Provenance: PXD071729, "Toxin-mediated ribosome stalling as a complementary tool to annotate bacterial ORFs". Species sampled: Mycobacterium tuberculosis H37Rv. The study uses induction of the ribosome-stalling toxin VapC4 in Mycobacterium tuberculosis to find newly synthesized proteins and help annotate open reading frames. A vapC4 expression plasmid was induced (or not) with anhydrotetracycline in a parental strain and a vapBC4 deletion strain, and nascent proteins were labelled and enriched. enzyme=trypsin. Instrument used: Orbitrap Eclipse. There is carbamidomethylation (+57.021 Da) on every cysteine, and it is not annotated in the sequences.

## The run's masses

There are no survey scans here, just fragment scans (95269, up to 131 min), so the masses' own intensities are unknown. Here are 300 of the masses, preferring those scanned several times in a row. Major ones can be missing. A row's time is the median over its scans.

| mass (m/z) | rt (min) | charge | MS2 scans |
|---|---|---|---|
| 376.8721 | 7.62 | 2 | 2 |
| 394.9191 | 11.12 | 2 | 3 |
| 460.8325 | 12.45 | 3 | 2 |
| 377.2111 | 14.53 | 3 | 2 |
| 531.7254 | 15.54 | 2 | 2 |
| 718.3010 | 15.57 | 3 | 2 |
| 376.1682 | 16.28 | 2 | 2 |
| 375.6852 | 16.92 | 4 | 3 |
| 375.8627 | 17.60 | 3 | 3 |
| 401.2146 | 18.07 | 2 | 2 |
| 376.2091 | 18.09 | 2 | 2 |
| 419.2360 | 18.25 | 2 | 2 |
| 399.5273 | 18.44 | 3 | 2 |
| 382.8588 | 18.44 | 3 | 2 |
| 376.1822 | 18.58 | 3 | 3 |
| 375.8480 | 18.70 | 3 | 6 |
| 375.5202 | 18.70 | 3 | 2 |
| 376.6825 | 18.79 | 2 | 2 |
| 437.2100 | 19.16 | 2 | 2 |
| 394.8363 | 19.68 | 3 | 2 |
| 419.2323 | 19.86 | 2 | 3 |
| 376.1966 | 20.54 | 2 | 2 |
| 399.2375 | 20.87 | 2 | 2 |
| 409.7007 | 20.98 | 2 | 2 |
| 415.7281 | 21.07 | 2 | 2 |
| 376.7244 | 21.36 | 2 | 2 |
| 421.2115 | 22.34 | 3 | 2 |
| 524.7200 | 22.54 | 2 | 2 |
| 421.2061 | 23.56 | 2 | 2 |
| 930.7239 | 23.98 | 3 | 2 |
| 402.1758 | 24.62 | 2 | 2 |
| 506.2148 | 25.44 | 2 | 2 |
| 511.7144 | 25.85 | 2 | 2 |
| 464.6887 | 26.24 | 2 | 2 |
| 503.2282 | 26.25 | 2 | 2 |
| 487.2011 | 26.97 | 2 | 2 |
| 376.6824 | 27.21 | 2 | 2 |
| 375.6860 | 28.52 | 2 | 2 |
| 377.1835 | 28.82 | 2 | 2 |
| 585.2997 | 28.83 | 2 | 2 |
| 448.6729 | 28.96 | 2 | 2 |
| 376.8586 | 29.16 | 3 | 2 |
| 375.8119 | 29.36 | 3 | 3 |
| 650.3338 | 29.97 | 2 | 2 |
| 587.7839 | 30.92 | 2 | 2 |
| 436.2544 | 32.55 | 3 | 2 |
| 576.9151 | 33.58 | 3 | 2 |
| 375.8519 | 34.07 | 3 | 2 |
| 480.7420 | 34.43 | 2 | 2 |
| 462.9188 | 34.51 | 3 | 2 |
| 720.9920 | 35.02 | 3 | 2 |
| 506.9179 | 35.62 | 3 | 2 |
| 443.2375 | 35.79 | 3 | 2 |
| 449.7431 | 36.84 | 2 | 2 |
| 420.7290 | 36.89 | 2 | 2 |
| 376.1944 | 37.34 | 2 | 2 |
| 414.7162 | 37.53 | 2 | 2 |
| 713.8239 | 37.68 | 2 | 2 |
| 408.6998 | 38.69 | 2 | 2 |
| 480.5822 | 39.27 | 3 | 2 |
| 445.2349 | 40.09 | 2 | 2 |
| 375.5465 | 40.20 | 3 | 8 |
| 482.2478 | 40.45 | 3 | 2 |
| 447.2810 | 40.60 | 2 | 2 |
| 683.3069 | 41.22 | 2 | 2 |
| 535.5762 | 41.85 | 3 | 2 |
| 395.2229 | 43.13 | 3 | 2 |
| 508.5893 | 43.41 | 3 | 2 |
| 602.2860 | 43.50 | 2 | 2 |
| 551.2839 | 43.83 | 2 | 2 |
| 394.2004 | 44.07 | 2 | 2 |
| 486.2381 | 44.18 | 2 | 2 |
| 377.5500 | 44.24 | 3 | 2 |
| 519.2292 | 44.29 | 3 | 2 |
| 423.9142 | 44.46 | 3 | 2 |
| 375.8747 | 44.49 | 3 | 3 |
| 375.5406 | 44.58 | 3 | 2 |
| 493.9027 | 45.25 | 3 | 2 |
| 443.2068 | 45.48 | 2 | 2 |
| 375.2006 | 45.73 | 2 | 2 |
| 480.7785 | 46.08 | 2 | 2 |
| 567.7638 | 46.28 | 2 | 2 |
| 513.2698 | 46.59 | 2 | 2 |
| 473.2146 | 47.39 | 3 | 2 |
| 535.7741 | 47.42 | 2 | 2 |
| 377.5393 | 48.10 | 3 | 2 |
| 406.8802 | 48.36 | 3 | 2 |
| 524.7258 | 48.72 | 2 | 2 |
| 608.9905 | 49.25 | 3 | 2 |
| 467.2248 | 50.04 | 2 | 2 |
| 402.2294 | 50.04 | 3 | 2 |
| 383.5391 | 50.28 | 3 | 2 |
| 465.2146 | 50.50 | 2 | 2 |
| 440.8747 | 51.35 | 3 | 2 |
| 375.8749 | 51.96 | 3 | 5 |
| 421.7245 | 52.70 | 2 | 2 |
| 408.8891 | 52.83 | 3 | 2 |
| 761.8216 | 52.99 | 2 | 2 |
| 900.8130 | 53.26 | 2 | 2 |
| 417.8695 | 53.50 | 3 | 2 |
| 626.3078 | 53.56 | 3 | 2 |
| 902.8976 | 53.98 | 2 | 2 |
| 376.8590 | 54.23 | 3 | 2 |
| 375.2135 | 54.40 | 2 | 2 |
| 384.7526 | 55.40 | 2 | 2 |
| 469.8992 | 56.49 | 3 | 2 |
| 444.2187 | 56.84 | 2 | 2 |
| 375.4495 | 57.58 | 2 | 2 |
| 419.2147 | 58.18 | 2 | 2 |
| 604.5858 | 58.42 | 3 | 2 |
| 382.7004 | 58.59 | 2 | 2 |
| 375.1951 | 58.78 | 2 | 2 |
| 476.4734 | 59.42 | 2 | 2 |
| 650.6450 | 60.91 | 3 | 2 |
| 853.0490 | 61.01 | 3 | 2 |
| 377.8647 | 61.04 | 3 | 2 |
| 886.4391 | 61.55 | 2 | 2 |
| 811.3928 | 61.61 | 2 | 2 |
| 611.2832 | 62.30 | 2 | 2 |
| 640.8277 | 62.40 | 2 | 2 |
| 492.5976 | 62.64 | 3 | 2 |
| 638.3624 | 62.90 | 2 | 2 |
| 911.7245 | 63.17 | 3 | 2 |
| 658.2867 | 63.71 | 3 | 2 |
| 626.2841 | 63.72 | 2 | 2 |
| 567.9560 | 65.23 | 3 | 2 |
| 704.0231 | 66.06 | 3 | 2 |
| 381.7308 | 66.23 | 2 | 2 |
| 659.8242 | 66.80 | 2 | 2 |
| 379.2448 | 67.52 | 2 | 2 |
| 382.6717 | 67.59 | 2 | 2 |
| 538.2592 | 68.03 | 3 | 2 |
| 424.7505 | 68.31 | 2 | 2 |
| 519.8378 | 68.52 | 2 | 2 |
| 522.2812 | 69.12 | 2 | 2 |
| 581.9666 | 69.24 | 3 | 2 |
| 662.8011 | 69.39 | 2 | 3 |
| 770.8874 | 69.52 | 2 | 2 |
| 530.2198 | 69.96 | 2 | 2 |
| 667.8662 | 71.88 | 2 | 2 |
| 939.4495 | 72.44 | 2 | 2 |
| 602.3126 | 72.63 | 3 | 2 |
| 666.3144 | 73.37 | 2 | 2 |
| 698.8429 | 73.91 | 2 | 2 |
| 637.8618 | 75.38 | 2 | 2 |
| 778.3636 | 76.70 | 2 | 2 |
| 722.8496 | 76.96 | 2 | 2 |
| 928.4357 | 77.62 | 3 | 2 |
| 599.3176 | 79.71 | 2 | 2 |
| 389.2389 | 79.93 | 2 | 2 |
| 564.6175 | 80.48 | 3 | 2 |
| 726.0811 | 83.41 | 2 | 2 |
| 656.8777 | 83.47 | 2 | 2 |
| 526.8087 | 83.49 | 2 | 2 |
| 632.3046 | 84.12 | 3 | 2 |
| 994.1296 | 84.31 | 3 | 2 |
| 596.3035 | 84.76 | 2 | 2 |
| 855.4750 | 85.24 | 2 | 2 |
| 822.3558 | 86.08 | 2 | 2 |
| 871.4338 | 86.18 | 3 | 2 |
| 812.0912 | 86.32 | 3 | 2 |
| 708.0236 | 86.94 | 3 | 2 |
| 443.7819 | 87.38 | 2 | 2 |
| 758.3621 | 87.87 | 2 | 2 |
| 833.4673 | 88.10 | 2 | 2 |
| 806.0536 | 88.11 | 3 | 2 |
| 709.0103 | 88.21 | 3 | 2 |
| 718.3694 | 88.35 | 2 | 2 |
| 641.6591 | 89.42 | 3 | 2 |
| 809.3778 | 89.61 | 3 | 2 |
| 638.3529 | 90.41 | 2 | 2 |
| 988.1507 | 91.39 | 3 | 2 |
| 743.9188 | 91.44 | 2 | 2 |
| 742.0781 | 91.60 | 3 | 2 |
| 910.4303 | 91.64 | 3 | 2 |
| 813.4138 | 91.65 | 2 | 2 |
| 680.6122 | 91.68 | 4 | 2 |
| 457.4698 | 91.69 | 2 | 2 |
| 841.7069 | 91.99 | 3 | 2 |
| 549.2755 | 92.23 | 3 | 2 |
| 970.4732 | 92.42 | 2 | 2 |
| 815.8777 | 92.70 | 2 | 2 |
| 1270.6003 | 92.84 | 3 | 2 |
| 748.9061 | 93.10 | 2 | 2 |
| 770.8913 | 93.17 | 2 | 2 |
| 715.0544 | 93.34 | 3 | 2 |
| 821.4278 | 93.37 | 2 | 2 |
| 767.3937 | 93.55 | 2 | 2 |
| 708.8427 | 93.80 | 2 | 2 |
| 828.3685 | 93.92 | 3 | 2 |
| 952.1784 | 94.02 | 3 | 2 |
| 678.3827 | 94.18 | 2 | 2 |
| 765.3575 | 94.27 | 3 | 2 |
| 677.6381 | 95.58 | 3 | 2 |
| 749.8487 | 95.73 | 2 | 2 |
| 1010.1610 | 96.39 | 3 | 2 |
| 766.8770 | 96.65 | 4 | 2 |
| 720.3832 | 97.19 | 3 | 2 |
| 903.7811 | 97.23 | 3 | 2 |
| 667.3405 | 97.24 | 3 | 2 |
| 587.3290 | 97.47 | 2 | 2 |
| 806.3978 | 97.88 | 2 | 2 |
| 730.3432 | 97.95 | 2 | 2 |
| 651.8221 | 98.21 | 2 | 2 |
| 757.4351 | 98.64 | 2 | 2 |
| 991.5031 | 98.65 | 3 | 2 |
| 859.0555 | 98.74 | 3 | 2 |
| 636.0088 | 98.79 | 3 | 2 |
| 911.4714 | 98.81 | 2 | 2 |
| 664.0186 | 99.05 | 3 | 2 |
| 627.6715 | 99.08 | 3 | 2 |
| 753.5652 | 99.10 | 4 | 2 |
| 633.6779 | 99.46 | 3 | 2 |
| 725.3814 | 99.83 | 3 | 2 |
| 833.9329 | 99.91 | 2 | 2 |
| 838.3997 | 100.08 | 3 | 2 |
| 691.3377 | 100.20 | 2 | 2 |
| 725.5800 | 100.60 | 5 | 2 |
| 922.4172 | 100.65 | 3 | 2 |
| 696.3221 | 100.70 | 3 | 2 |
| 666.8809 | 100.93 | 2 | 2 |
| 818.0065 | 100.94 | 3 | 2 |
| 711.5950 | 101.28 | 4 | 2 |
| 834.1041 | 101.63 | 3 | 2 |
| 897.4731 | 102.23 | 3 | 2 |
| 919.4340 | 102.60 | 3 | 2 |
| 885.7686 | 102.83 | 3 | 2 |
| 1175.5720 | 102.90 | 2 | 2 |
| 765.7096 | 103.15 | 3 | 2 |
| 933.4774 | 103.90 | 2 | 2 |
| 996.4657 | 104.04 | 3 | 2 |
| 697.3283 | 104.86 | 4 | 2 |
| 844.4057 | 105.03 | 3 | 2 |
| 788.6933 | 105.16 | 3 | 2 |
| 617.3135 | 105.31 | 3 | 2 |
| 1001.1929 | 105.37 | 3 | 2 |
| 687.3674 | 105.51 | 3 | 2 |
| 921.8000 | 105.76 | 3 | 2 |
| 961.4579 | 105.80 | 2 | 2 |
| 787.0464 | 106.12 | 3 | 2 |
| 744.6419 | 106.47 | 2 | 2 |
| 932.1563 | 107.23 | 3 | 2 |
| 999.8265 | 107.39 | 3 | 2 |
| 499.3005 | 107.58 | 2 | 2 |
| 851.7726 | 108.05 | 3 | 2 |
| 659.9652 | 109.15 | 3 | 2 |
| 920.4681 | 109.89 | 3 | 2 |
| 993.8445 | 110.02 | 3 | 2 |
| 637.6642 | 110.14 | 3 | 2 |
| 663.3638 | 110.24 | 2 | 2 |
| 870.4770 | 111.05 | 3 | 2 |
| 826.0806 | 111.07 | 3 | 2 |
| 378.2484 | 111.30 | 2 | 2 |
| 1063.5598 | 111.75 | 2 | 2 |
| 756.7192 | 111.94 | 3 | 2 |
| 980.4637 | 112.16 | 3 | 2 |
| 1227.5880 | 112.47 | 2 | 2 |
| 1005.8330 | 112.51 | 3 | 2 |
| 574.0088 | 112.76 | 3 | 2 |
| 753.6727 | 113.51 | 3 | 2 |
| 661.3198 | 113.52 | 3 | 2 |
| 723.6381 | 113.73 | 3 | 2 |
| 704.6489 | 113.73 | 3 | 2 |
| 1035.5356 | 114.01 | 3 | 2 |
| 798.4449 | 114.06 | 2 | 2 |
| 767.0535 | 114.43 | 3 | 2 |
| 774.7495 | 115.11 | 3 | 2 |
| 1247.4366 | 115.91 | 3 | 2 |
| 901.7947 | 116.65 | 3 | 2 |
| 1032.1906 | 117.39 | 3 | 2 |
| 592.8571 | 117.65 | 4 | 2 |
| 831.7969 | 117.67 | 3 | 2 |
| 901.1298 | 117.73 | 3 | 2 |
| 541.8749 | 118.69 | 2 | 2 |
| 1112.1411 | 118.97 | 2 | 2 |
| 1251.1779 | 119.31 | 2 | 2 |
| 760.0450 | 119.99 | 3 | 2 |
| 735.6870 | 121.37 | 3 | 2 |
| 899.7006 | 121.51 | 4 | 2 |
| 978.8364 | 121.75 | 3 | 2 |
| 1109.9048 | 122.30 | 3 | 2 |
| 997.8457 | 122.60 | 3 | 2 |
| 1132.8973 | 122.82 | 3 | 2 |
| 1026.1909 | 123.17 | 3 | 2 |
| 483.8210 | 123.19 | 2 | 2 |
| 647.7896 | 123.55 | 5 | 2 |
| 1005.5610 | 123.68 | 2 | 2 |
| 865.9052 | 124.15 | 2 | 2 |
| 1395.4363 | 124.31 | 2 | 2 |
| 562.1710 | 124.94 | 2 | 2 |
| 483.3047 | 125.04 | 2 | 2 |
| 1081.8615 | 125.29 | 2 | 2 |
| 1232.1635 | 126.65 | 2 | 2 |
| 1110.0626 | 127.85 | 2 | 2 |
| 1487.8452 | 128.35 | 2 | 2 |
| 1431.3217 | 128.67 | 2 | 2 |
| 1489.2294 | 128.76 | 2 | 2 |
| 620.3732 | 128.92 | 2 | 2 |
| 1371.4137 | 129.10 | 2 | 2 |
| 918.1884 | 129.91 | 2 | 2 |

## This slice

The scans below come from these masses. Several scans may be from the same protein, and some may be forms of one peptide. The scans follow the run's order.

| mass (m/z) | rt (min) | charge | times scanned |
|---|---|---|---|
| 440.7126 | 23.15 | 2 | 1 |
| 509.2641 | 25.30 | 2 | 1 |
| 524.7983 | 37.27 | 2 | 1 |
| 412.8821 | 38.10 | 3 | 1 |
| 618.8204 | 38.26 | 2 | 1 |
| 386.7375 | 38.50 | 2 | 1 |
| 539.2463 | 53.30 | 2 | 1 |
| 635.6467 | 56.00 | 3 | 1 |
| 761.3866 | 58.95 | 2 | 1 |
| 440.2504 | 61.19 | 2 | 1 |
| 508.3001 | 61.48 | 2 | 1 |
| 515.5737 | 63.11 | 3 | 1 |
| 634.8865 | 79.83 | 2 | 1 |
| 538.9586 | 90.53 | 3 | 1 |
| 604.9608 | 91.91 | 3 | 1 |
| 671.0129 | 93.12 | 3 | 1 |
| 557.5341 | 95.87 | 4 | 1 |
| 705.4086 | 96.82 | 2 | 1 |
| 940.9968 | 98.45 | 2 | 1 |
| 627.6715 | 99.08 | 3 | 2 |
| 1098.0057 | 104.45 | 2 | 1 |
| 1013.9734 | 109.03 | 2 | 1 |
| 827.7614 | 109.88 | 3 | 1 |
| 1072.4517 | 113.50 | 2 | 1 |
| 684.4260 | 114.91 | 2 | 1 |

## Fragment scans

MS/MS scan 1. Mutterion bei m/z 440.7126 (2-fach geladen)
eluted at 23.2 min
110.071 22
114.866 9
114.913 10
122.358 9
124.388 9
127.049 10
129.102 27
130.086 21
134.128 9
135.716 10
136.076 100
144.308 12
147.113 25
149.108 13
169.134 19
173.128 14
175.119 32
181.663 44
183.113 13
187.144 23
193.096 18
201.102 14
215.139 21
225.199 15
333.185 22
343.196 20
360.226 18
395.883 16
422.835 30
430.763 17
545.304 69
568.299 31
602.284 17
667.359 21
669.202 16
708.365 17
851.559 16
Peaks accounted for: y1-H2O (129.102), y1-NH3 (130.086), Imm-Y (136.076), y1 (147.113), y3-NH3 (343.196), y3 (360.226), y5 (545.304), y6 (708.365)
Leading candidate: DGYGQNVK, probability 98%
Source protein: Uncharacterized protein Rv2913c (Rv2913c, P9WJH9)

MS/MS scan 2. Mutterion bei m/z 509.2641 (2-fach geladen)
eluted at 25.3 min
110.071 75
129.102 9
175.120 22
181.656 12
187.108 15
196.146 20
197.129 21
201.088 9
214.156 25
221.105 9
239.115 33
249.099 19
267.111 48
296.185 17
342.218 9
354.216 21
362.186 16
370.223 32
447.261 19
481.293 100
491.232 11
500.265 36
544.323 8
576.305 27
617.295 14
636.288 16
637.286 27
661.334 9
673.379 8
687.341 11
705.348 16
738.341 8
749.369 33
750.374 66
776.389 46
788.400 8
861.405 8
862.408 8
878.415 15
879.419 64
Peaks accounted for: y1-H2O (129.102), a2 (214.156), y5 (447.261), precursor-H2O^2+ (500.265), y6 (576.305), y7-H2O (687.341), y7 (705.348), y8 (776.389)
Leading candidate: QIAEEAGTAK, probability 80% or another sequence or form, probability 20%
Source protein: Probable transcriptional regulatory protein (Probably AsnC-family) (Rv3050c, I6XG13), if the peptide is right

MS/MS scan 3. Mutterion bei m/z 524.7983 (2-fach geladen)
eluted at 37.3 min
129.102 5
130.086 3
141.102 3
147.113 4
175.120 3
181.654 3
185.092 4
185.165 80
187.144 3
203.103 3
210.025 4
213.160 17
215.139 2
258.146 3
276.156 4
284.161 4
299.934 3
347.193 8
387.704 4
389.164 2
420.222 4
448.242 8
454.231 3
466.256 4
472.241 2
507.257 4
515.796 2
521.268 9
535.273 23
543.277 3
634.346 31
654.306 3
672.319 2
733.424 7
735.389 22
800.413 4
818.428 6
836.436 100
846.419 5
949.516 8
Peaks accounted for: y1-H2O (129.102), y1-NH3 (130.086), y1 (147.113), int TT-H2O (185.092), a2 (185.165), int IT-CO (187.144), int TT (203.103), b2 (213.160), int IT (215.139), y2-H2O (258.146), y2 (276.156), y3 (347.193), int STAE (389.164), y4 (448.242), y9-H2O^2+ (466.256), precursor-H2O^2+ (515.796), y5 (535.273), y6 (634.346), y7 (735.389), y8-H2O (818.428), y8 (836.436), y9 (949.516)
Leading candidate: VITTVSTAEK, probability 99%
Source protein: Probable quinone reductase Qor (NADPH:quinone reductase) (Zeta-crystallin homolog protein) (qor, O53146)

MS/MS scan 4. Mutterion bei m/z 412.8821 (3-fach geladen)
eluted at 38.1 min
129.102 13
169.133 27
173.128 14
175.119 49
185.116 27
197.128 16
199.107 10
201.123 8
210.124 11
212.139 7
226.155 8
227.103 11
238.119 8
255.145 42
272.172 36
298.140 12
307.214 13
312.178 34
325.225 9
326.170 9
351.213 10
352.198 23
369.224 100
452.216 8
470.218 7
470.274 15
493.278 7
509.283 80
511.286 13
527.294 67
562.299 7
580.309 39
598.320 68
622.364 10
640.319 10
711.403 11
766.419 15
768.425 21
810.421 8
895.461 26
Peaks accounted for: a2 (173.128), y1 (175.119), b2 (201.123), y2 (312.178), y6 (640.319)
Leading candidate: VTPEAVAAADHR, probability 90%
Source protein: Carboxyltransferase domain-containing protein (Rv0264c, P95221)
Probably mixed in: KPVEGSLGTPPR, charge 3, m/z 413.23; its peaks: b2 (226.155), y2 (272.172), b3 (325.225), y3 (369.224), y4 (470.274), b5 (511.286), y5 (527.294), b6 (598.320), b7 (711.403), b8 (768.425)

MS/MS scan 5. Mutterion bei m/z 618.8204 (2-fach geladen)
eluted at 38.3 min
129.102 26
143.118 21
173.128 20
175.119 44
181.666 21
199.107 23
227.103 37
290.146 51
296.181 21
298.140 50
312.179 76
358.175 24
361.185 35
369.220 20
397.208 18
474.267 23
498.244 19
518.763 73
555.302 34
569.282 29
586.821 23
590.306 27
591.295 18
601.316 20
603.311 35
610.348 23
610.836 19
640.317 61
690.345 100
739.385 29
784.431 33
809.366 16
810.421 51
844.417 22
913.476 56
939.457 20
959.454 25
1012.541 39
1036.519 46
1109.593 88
The same neutral mass as scan 4, at another charge and at about the same time. Recurring here: that scan's y1, y2 and y6.
Peaks accounted for: a2 (173.128), y1 (175.119), int PEA (298.140), y2 (312.179), y8-NH3^2+ (397.208), y4 (498.244), y10^2+ (518.763), y5 (569.282), y6 (640.317), y9 (939.457), y10 (1036.519)
Leading candidate: VTPEAVAAADHR, probability 99%
Source protein: Carboxyltransferase domain-containing protein (Rv0264c, P95221)
Probably mixed in: KPVEGSLGTPPR, charge 2, m/z 619.35; its peaks: y8 (784.431), y9 (913.476), y10 (1012.541), y11 (1109.593)

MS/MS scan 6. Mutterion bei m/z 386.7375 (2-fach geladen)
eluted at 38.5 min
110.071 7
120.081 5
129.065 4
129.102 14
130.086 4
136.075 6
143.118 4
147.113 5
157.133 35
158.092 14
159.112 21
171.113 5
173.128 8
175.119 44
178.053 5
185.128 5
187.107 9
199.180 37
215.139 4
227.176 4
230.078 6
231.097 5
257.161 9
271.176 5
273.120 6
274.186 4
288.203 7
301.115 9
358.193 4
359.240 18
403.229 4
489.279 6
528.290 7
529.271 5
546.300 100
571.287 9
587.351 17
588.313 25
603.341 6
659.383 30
Peaks accounted for: int LG-CO (143.118), y1-NH3 (158.092), int LG (171.113), y1 (175.119), a2 (199.180), b2 (227.176), y2-NH3 (257.161), int GSQ (273.120), y2 (274.186), y4 (489.279), y5-H2O (528.290), y5-NH3 (529.271), y5 (546.300), y6 (659.383)
Leading candidate: LLGSQVR, probability 99%
Source protein: Uncharacterized protein Rv2913c (Rv2913c, P9WJH9)

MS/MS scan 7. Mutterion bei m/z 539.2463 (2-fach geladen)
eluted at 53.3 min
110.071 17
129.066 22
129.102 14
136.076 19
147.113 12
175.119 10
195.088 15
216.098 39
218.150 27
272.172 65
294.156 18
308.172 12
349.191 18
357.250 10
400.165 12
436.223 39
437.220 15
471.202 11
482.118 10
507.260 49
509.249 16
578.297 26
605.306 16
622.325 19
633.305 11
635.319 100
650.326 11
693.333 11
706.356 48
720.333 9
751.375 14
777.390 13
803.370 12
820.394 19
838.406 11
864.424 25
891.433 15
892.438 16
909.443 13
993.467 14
Peaks accounted for: y1 (175.119), y2 (272.172), y5-H2O^2+ (294.156), y5 (605.306), y6 (720.333)
Leading candidate: EEVDFADPR, probability 90%
Source protein: Anti-sigma-D factor RsdA (rsdA, P9WJ71)
Probably mixed in: TNVGHLESAAGAASMAK, charge 3, m/z 538.94; its peaks: y1 (147.113), b2 (216.098), y2 (218.150), y3 (349.191), y4 (436.223), y5 (507.260), b5 (509.249), y6 (578.297), y7 (635.319), y8 (706.356), b7 (751.375), y9 (777.390), b8 (838.406), y10 (864.424), b9 (909.443), y11 (993.467)

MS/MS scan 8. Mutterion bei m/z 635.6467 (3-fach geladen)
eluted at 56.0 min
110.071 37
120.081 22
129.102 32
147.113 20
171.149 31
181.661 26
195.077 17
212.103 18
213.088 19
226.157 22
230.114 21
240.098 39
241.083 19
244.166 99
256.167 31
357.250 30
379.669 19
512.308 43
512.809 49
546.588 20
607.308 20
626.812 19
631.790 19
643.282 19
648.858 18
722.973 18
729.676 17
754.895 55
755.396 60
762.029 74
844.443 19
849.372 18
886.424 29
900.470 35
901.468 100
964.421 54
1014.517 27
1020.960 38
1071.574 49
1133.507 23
Peaks accounted for: nothing assigned
Leading candidate: no confident match

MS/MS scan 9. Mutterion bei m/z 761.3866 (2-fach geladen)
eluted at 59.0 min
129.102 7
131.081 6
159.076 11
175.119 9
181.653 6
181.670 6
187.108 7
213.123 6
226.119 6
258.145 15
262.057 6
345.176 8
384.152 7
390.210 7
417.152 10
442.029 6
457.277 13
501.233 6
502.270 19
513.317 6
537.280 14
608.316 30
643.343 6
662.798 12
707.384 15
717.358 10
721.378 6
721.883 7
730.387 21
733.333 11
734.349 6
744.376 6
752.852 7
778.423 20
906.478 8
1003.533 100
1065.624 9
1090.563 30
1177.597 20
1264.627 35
Peaks accounted for: a2 (131.081), b2 (159.076), y1 (175.119), int VS (187.108), int PQ (226.119), b3 (258.145), b4 (345.176), y4 (390.210), b6-H2O (501.233), y10^2+ (502.270), y5 (537.280), y6 (608.316), y7 (707.384), y8 (778.423), y9 (906.478), y10 (1003.533), y11 (1090.563), y12 (1177.597), y13 (1264.627)
Leading candidate: SAVSSSPQAVAFSGAR, probability 99%
Source protein: Possible peroxidase BpoB (Non-haem peroxidase) (bpoB, O06575)

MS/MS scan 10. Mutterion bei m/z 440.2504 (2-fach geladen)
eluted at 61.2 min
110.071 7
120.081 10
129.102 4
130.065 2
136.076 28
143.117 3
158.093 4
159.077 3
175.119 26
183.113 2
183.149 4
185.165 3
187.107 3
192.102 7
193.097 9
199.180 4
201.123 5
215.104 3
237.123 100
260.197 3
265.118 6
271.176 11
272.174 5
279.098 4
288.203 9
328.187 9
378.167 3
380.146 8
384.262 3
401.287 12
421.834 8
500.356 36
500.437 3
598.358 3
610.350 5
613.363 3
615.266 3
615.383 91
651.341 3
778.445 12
Peaks accounted for: Imm-Y (136.076), y1-NH3 (158.093), y1 (175.119), int DV-CO (187.107), int DV (215.104), a2 (237.123), b2 (265.118), y2-NH3 (271.176), int YD (279.098), y2 (288.203), int DVI (328.187), int YDV (378.167), b3 (380.146), y3-NH3 (384.262), y3 (401.287), y4 (500.356), y5-NH3 (598.358), y5 (615.383), y6 (778.445)
Leading candidate: TYDVIIR, probability 99%
Source protein: Uncharacterized protein Rv2913c (Rv2913c, P9WJH9)

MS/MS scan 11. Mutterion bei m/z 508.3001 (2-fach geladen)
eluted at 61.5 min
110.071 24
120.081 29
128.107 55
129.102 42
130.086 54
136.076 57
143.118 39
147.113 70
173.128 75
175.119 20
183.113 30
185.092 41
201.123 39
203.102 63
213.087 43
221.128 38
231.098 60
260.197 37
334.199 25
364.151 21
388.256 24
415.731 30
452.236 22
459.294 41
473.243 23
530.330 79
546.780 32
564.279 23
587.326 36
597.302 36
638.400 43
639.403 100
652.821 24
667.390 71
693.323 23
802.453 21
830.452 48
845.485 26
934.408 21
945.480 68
Peaks accounted for: Imm-H (110.071), y1-H2O (129.102), y1-NH3 (130.086), Imm-Y (136.076), a2 (143.118), y1 (147.113), y2 (260.197), y7 (845.485)
Leading candidate: GLTAHYLLK, probability 90%
Source protein: Probable quinone reductase Qor (NADPH:quinone reductase) (Zeta-crystallin homolog protein) (qor, O53146)
Probably mixed in: VTETFDYHAAGAIK, charge 3, m/z 508.26; its peaks: b2 (201.123), y4 (388.256), y5 (459.294), y6 (530.330), y7 (667.390), y8 (830.452), y9 (945.480)

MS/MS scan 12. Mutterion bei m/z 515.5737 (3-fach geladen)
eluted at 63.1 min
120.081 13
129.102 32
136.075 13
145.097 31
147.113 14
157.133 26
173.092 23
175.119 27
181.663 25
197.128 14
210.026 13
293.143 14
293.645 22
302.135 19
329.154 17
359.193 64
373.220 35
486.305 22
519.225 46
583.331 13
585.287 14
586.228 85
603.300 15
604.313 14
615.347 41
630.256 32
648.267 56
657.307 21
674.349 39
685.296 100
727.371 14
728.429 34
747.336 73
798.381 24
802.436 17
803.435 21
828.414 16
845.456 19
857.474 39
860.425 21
Peaks accounted for: Imm-F (120.081), y1-H2O (129.102), y1 (147.113), y3 (359.193), y4 (519.225), b5 (586.228), y5-H2O (630.256), y5 (648.267), b6 (685.296), y6 (747.336), b7 (798.381), y7 (860.425)
Leading candidate: DFHDAVIVECPDK, probability 99%
Source protein: Uncharacterized protein Rv2913c (Rv2913c, P9WJH9)
Probably mixed in: TAELELPTR, charge 2, m/z 515.28; its peaks: b2 (173.092), y1 (175.119), b3 (302.135), y3 (373.220), y4 (486.305), y5 (615.347), y6 (728.429), y7 (857.474)

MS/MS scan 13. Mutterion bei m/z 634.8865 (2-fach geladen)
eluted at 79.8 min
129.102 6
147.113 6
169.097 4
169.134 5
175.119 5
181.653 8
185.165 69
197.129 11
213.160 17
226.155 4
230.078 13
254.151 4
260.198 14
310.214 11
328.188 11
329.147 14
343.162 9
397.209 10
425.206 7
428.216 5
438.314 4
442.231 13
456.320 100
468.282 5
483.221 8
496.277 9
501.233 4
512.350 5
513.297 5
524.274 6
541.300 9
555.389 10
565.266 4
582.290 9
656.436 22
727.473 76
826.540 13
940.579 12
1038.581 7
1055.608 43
Peaks accounted for: nothing assigned
Leading candidate: unidentified
Some peaks fit a peptide that may have been co-isolated: VIDNVATVPVLK, charge 2, m/z 634.39; its peaks: y1 (147.113), b2 (213.160), y2 (260.198), b3 (328.188), b4 (442.231), y4 (456.320), b5 (541.300), y5 (555.389), y6 (656.436), y7 (727.473), y8 (826.540), y9 (940.579), y10 (1055.608)

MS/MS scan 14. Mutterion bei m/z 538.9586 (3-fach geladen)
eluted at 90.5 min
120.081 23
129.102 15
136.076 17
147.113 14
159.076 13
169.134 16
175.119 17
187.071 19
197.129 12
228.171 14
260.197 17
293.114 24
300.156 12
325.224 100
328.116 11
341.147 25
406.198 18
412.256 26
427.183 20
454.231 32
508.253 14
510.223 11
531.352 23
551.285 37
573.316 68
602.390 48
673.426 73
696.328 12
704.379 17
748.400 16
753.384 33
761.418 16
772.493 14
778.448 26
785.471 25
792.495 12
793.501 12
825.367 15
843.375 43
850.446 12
Peaks accounted for: y1-H2O (129.102), y1 (147.113), a2 (169.134), b2 (197.129), y2 (260.197), int EVA (300.156), int PDD (328.116), b4 (427.183), y5 (531.352), y6 (602.390), y7 (673.426), b7-H2O (696.328), y8 (772.493), b8-H2O (825.367), b8 (843.375)
Leading candidate: VPDDVTSEVAASALLK, probability 99%
Source protein: Probable quinone reductase Qor (NADPH:quinone reductase) (Zeta-crystallin homolog protein) (qor, O53146)

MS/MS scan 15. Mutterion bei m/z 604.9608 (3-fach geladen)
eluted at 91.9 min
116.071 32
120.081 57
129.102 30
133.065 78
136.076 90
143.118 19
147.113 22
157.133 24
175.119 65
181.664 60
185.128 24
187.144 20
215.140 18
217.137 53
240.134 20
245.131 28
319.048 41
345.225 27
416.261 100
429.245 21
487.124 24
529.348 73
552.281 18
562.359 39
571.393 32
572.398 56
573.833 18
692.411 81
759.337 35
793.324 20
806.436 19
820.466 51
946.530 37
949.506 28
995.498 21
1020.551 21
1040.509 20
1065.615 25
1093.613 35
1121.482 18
Peaks accounted for: Imm-Y (136.076), int IA-CO (157.133), y1 (175.119), int IA (185.128), a2 (217.137), b2 (245.131), y3 (345.225), y4 (416.261), y5 (529.348), y6 (692.411), b7 (793.324), y7 (820.466), y8 (949.506), y9 (1020.551)
Leading candidate: MIATTCDAEQYLAAVR, probability 99%
Source protein: Conserved protein (Rv0455c, O53740)

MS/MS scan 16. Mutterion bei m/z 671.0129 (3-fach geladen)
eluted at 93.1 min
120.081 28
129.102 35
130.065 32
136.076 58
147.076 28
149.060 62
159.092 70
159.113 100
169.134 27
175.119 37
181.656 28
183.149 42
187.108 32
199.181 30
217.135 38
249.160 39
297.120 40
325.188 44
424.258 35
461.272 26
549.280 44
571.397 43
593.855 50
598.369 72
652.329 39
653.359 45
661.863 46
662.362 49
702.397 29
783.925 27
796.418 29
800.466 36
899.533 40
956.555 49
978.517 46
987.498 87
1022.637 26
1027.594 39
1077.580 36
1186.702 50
Peaks accounted for: Imm-Y (136.076), a2 (159.113), y1 (175.119), b2 (187.108), int PNVL (424.258), y5 (598.369), y12^2+ (702.397), y13^2+ (783.925), y8 (978.517), y9 (1077.580)
Leading candidate: SVEEYVNLVDQHPNVLR, probability 90%
Source protein: Probable transcriptional regulatory protein (Probably AsnC-family) (Rv3050c, I6XG13)

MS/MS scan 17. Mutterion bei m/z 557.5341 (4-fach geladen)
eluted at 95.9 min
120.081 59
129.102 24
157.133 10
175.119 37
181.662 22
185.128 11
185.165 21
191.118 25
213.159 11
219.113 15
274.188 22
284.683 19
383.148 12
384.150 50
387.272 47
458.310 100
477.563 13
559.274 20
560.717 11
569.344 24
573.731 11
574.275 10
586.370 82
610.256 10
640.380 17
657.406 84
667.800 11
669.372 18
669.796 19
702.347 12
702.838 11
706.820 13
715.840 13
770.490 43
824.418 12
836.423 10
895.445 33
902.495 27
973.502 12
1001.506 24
Peaks accounted for: nothing assigned
Leading candidate: not identified

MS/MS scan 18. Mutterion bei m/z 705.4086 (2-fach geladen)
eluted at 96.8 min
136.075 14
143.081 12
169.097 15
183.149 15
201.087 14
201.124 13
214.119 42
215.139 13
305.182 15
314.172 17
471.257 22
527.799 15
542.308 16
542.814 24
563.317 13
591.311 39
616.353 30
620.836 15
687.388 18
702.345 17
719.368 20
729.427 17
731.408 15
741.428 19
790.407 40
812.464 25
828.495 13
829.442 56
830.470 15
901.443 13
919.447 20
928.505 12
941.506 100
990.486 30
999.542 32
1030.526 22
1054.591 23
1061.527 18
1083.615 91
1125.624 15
Peaks accounted for: b2 (143.081), b3 (214.119), int VVD (314.172), y11^2+ (542.308), y7 (731.408), y8-H2O (812.464), y8 (830.470), y11 (1083.615)
Leading candidate: AAALPGVVDIVAASR, probability 90%
Source protein: Carboxyltransferase domain-containing protein (Rv0264c, P95221)
Probably mixed in: TRLEQLAELAAEAQGSAASAK, charge 3, m/z 705.71; its peaks: y3 (305.182), y7 (591.311), y8 (719.368), b6 (741.428), y9 (790.407), y10 (919.447), b8 (941.506), y11 (990.486), b9 (1054.591), y12 (1061.527), b10 (1125.624)

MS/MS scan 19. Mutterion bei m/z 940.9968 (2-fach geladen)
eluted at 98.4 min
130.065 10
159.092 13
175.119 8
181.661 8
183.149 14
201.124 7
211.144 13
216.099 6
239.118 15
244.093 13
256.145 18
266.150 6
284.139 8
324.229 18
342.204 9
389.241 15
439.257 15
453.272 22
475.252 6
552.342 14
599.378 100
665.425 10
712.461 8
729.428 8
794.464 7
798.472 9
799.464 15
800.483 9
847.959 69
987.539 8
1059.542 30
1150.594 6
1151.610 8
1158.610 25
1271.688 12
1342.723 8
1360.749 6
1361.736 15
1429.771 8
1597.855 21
Peaks accounted for: Imm-W (159.092), y1 (175.119), a2 (256.145), int PPA (266.150), b2 (284.139), y7 (729.428), y17^2+ (847.959), y10 (1059.542), y11 (1158.610), y12 (1271.688), y13 (1342.723), y14 (1429.771), y16 (1597.855)
Leading candidate: WPPASALVSQDEAVAALR, probability 99%
Source protein: Anti-sigma-D factor RsdA (rsdA, P9WJ71)

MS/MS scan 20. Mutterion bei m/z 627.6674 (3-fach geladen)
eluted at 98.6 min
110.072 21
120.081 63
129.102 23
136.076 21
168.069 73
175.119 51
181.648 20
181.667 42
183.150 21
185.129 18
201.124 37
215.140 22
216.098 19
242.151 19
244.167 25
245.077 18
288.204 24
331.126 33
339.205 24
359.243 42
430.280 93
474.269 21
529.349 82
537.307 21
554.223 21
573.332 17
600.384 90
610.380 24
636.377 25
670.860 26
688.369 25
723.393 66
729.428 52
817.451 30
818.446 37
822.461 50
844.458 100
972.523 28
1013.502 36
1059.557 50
The same neutral mass as scan 19, at another charge and at about the same time. Recurring here: scan 19's y1, y7 and y10.
Peaks accounted for: y1 (175.119), int AL (185.129), int SQ (216.098), int AVA (242.151), int DE (245.077), y2 (288.204), int SQD (331.126), y3 (359.243), y4 (430.280), y5 (529.349), int PPASAL (537.307), y6 (600.384), b7 (723.393), y7 (729.428), b8 (822.461), y8 (844.458), y9 (972.523), y10 (1059.557)
Leading candidate: WPPASALVSQDEAVAALR, probability 99%
Source protein: Anti-sigma-D factor RsdA (rsdA, P9WJ71)

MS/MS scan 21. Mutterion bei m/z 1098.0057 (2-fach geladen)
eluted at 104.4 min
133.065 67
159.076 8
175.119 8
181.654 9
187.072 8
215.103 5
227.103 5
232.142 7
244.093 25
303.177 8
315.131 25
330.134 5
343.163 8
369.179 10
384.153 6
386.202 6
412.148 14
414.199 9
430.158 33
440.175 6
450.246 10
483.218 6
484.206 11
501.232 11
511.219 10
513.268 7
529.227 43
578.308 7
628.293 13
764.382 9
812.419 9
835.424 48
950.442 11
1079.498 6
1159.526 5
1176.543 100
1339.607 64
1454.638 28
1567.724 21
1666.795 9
Peaks accounted for: a2 (159.076), y1 (175.119), b2 (187.072), int DV (215.103), int PE (227.103), y2 (232.142), b3 (244.093), y3 (303.177), b4 (315.131), int GADV (343.163), b5-H2O (412.148), b5 (430.158), y4 (450.246), a6 (501.232), b6-H2O (511.219), b6 (529.227), y5 (578.308), b7 (628.293), y6 (764.382), y7 (835.424), y8 (950.442), y9 (1079.498), y10-NH3 (1159.526), y10 (1176.543), y11 (1339.607), y12 (1454.638), y13 (1567.724), y14 (1666.795)
Leading candidate: DAGADVVLDYPEDAWQFAGR, probability 99%
Source protein: Probable quinone reductase Qor (NADPH:quinone reductase) (Zeta-crystallin homolog protein) (qor, O53146)

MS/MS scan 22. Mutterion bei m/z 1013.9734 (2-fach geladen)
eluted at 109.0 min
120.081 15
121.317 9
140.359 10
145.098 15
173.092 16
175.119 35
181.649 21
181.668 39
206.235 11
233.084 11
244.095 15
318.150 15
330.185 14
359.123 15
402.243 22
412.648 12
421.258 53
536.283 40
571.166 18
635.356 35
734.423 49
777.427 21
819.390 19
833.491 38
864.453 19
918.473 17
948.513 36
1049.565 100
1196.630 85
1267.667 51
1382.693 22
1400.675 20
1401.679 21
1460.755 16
Peaks accounted for: Imm-F (120.081), a2 (145.098), b2 (173.092), y1 (175.119), int AGD (244.095), int AGDD (359.123), y3 (421.258), y4 (536.283), y5 (635.356), y6 (734.423), y7 (833.491), y8 (948.513), y9 (1049.565), y10 (1196.630), y11 (1267.667), y12 (1382.693)
Leading candidate: TAAGDDNDAFTDVVVDFVR, probability 99%
Source protein: Possible peroxidase BpoB (Non-haem peroxidase) (bpoB, O06575)

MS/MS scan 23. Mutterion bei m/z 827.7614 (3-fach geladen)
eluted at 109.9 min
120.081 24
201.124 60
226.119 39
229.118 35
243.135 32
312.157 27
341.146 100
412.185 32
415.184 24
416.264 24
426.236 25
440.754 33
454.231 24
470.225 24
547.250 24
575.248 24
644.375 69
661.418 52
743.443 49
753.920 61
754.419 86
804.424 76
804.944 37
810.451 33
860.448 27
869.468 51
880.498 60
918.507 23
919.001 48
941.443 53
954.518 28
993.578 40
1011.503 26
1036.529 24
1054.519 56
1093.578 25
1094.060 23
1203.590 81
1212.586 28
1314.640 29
Peaks accounted for: b3 (226.119), int PGAD (341.146), b5 (412.185), int PTTD (415.184), y4 (416.264), y8^2+ (440.754), a6 (547.250), b6 (575.248), y6 (644.375), y7 (743.443), y14^2+ (753.920), y14^2+ 13C (754.419), y16-NH3^2+ (860.448), y8 (880.498), y17^2+ (918.507), y17^2+ 13C (919.001), y9 (993.578)
Leading candidate: APGADYAVETPTTDVLHVVEAIGR, probability 90%
Source protein: Possible peroxidase BpoB (Non-haem peroxidase) (bpoB, O06575)

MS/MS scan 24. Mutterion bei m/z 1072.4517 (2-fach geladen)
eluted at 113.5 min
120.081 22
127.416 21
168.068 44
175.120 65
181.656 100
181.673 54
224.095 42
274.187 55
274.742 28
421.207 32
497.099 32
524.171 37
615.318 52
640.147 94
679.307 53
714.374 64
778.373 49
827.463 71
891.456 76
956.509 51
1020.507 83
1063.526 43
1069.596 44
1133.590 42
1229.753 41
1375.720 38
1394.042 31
Peaks accounted for: nothing assigned
Leading candidate: unknown

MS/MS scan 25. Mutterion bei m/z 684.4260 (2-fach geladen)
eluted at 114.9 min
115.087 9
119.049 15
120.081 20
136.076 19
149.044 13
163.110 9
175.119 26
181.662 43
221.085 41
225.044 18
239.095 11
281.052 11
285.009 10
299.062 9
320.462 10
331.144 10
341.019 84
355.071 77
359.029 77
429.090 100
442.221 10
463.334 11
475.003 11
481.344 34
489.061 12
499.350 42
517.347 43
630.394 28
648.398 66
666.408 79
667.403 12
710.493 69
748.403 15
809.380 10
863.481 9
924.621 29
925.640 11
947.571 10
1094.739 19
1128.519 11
Peaks accounted for: a2 (115.087), y1 (175.119), b4 (331.144), y6 (710.493), y8 (924.621), y10 (1094.739)
Leading candidate: AAMGLTIPVLLIR, probability 90%
Source protein: Possible peroxidase BpoB (Non-haem peroxidase) (bpoB, O06575)

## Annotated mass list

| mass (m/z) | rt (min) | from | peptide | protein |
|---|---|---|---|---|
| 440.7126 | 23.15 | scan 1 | DGYGQNVK | Rv2913c |
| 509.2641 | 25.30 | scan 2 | QIAEEAGTAK (uncertain) | Probable transcriptional regulatory protein (Probably AsnC-family) (I6XG13), if the peptide is right |
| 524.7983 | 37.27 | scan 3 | VITTVSTAEK | qor |
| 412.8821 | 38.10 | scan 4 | VTPEAVAAADHR | Carboxyltransferase domain-containing protein (P95221) |
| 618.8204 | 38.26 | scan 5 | VTPEAVAAADHR | Carboxyltransferase domain-containing protein (P95221) |
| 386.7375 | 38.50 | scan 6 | LLGSQVR | Rv2913c |
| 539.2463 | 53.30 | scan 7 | EEVDFADPR | rsdA |
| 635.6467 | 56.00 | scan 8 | no label | - |
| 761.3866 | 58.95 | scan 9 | SAVSSSPQAVAFSGAR | bpoB |
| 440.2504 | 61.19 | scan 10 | TYDVIIR | Rv2913c |
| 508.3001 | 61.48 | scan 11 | GLTAHYLLK | qor |
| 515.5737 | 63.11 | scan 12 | DFHDAVIVECPDK | Rv2913c |
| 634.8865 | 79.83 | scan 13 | no label | - |
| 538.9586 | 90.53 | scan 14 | VPDDVTSEVAASALLK | qor |
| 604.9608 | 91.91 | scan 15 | MIATTCDAEQYLAAVR | Conserved protein (O53740) |
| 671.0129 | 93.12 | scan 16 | SVEEYVNLVDQHPNVLR | Probable transcriptional regulatory protein (Probably AsnC-family) (I6XG13) |
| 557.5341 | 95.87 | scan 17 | no label | - |
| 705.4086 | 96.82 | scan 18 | AAALPGVVDIVAASR | Carboxyltransferase domain-containing protein (P95221) |
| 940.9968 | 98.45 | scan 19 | WPPASALVSQDEAVAALR | rsdA |
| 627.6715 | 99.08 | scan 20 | WPPASALVSQDEAVAALR | rsdA |
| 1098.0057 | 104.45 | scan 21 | DAGADVVLDYPEDAWQFAGR | qor |
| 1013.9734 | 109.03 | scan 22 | TAAGDDNDAFTDVVVDFVR | bpoB |
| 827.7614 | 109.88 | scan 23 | APGADYAVETPTTDVLHVVEAIGR | bpoB |
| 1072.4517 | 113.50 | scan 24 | no label | - |
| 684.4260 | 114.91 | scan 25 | AAMGLTIPVLLIR | bpoB |

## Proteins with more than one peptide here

- Scans 1, 6, 10 and 12: 4 peptides of Uncharacterized protein Rv2913c (Rv2913c, P9WJH9). These scans cover residues 15-21, 314-320, 388-400 and 586-593 of its 611 residues.
- Scans 3, 11, 14 and 21: 4 peptides of Probable quinone reductase Qor (NADPH:quinone reductase) (Zeta-crystallin homolog protein) (qor, O53146). These scans cover residues 110-134, 169-178 and 184-203 of its 328 residues.
- Scans 4, 5 and 18: 2 peptides of Carboxyltransferase domain-containing protein (Rv0264c, P95221). These scans cover residues 36-50 and 74-85 of its 210 residues.
- Scans 7, 19 and 20: 2 peptides of Anti-sigma-D factor RsdA (rsdA, P9WJ71). These scans cover residues 31-39 and 56-73 of its 299 residues.
- Scans 9, 22, 23 and 25: 4 peptides of Possible peroxidase BpoB (Non-haem peroxidase) (bpoB, O06575). These scans cover residues 16-31, 93-116, 236-248 and 281-299 of its 302 residues.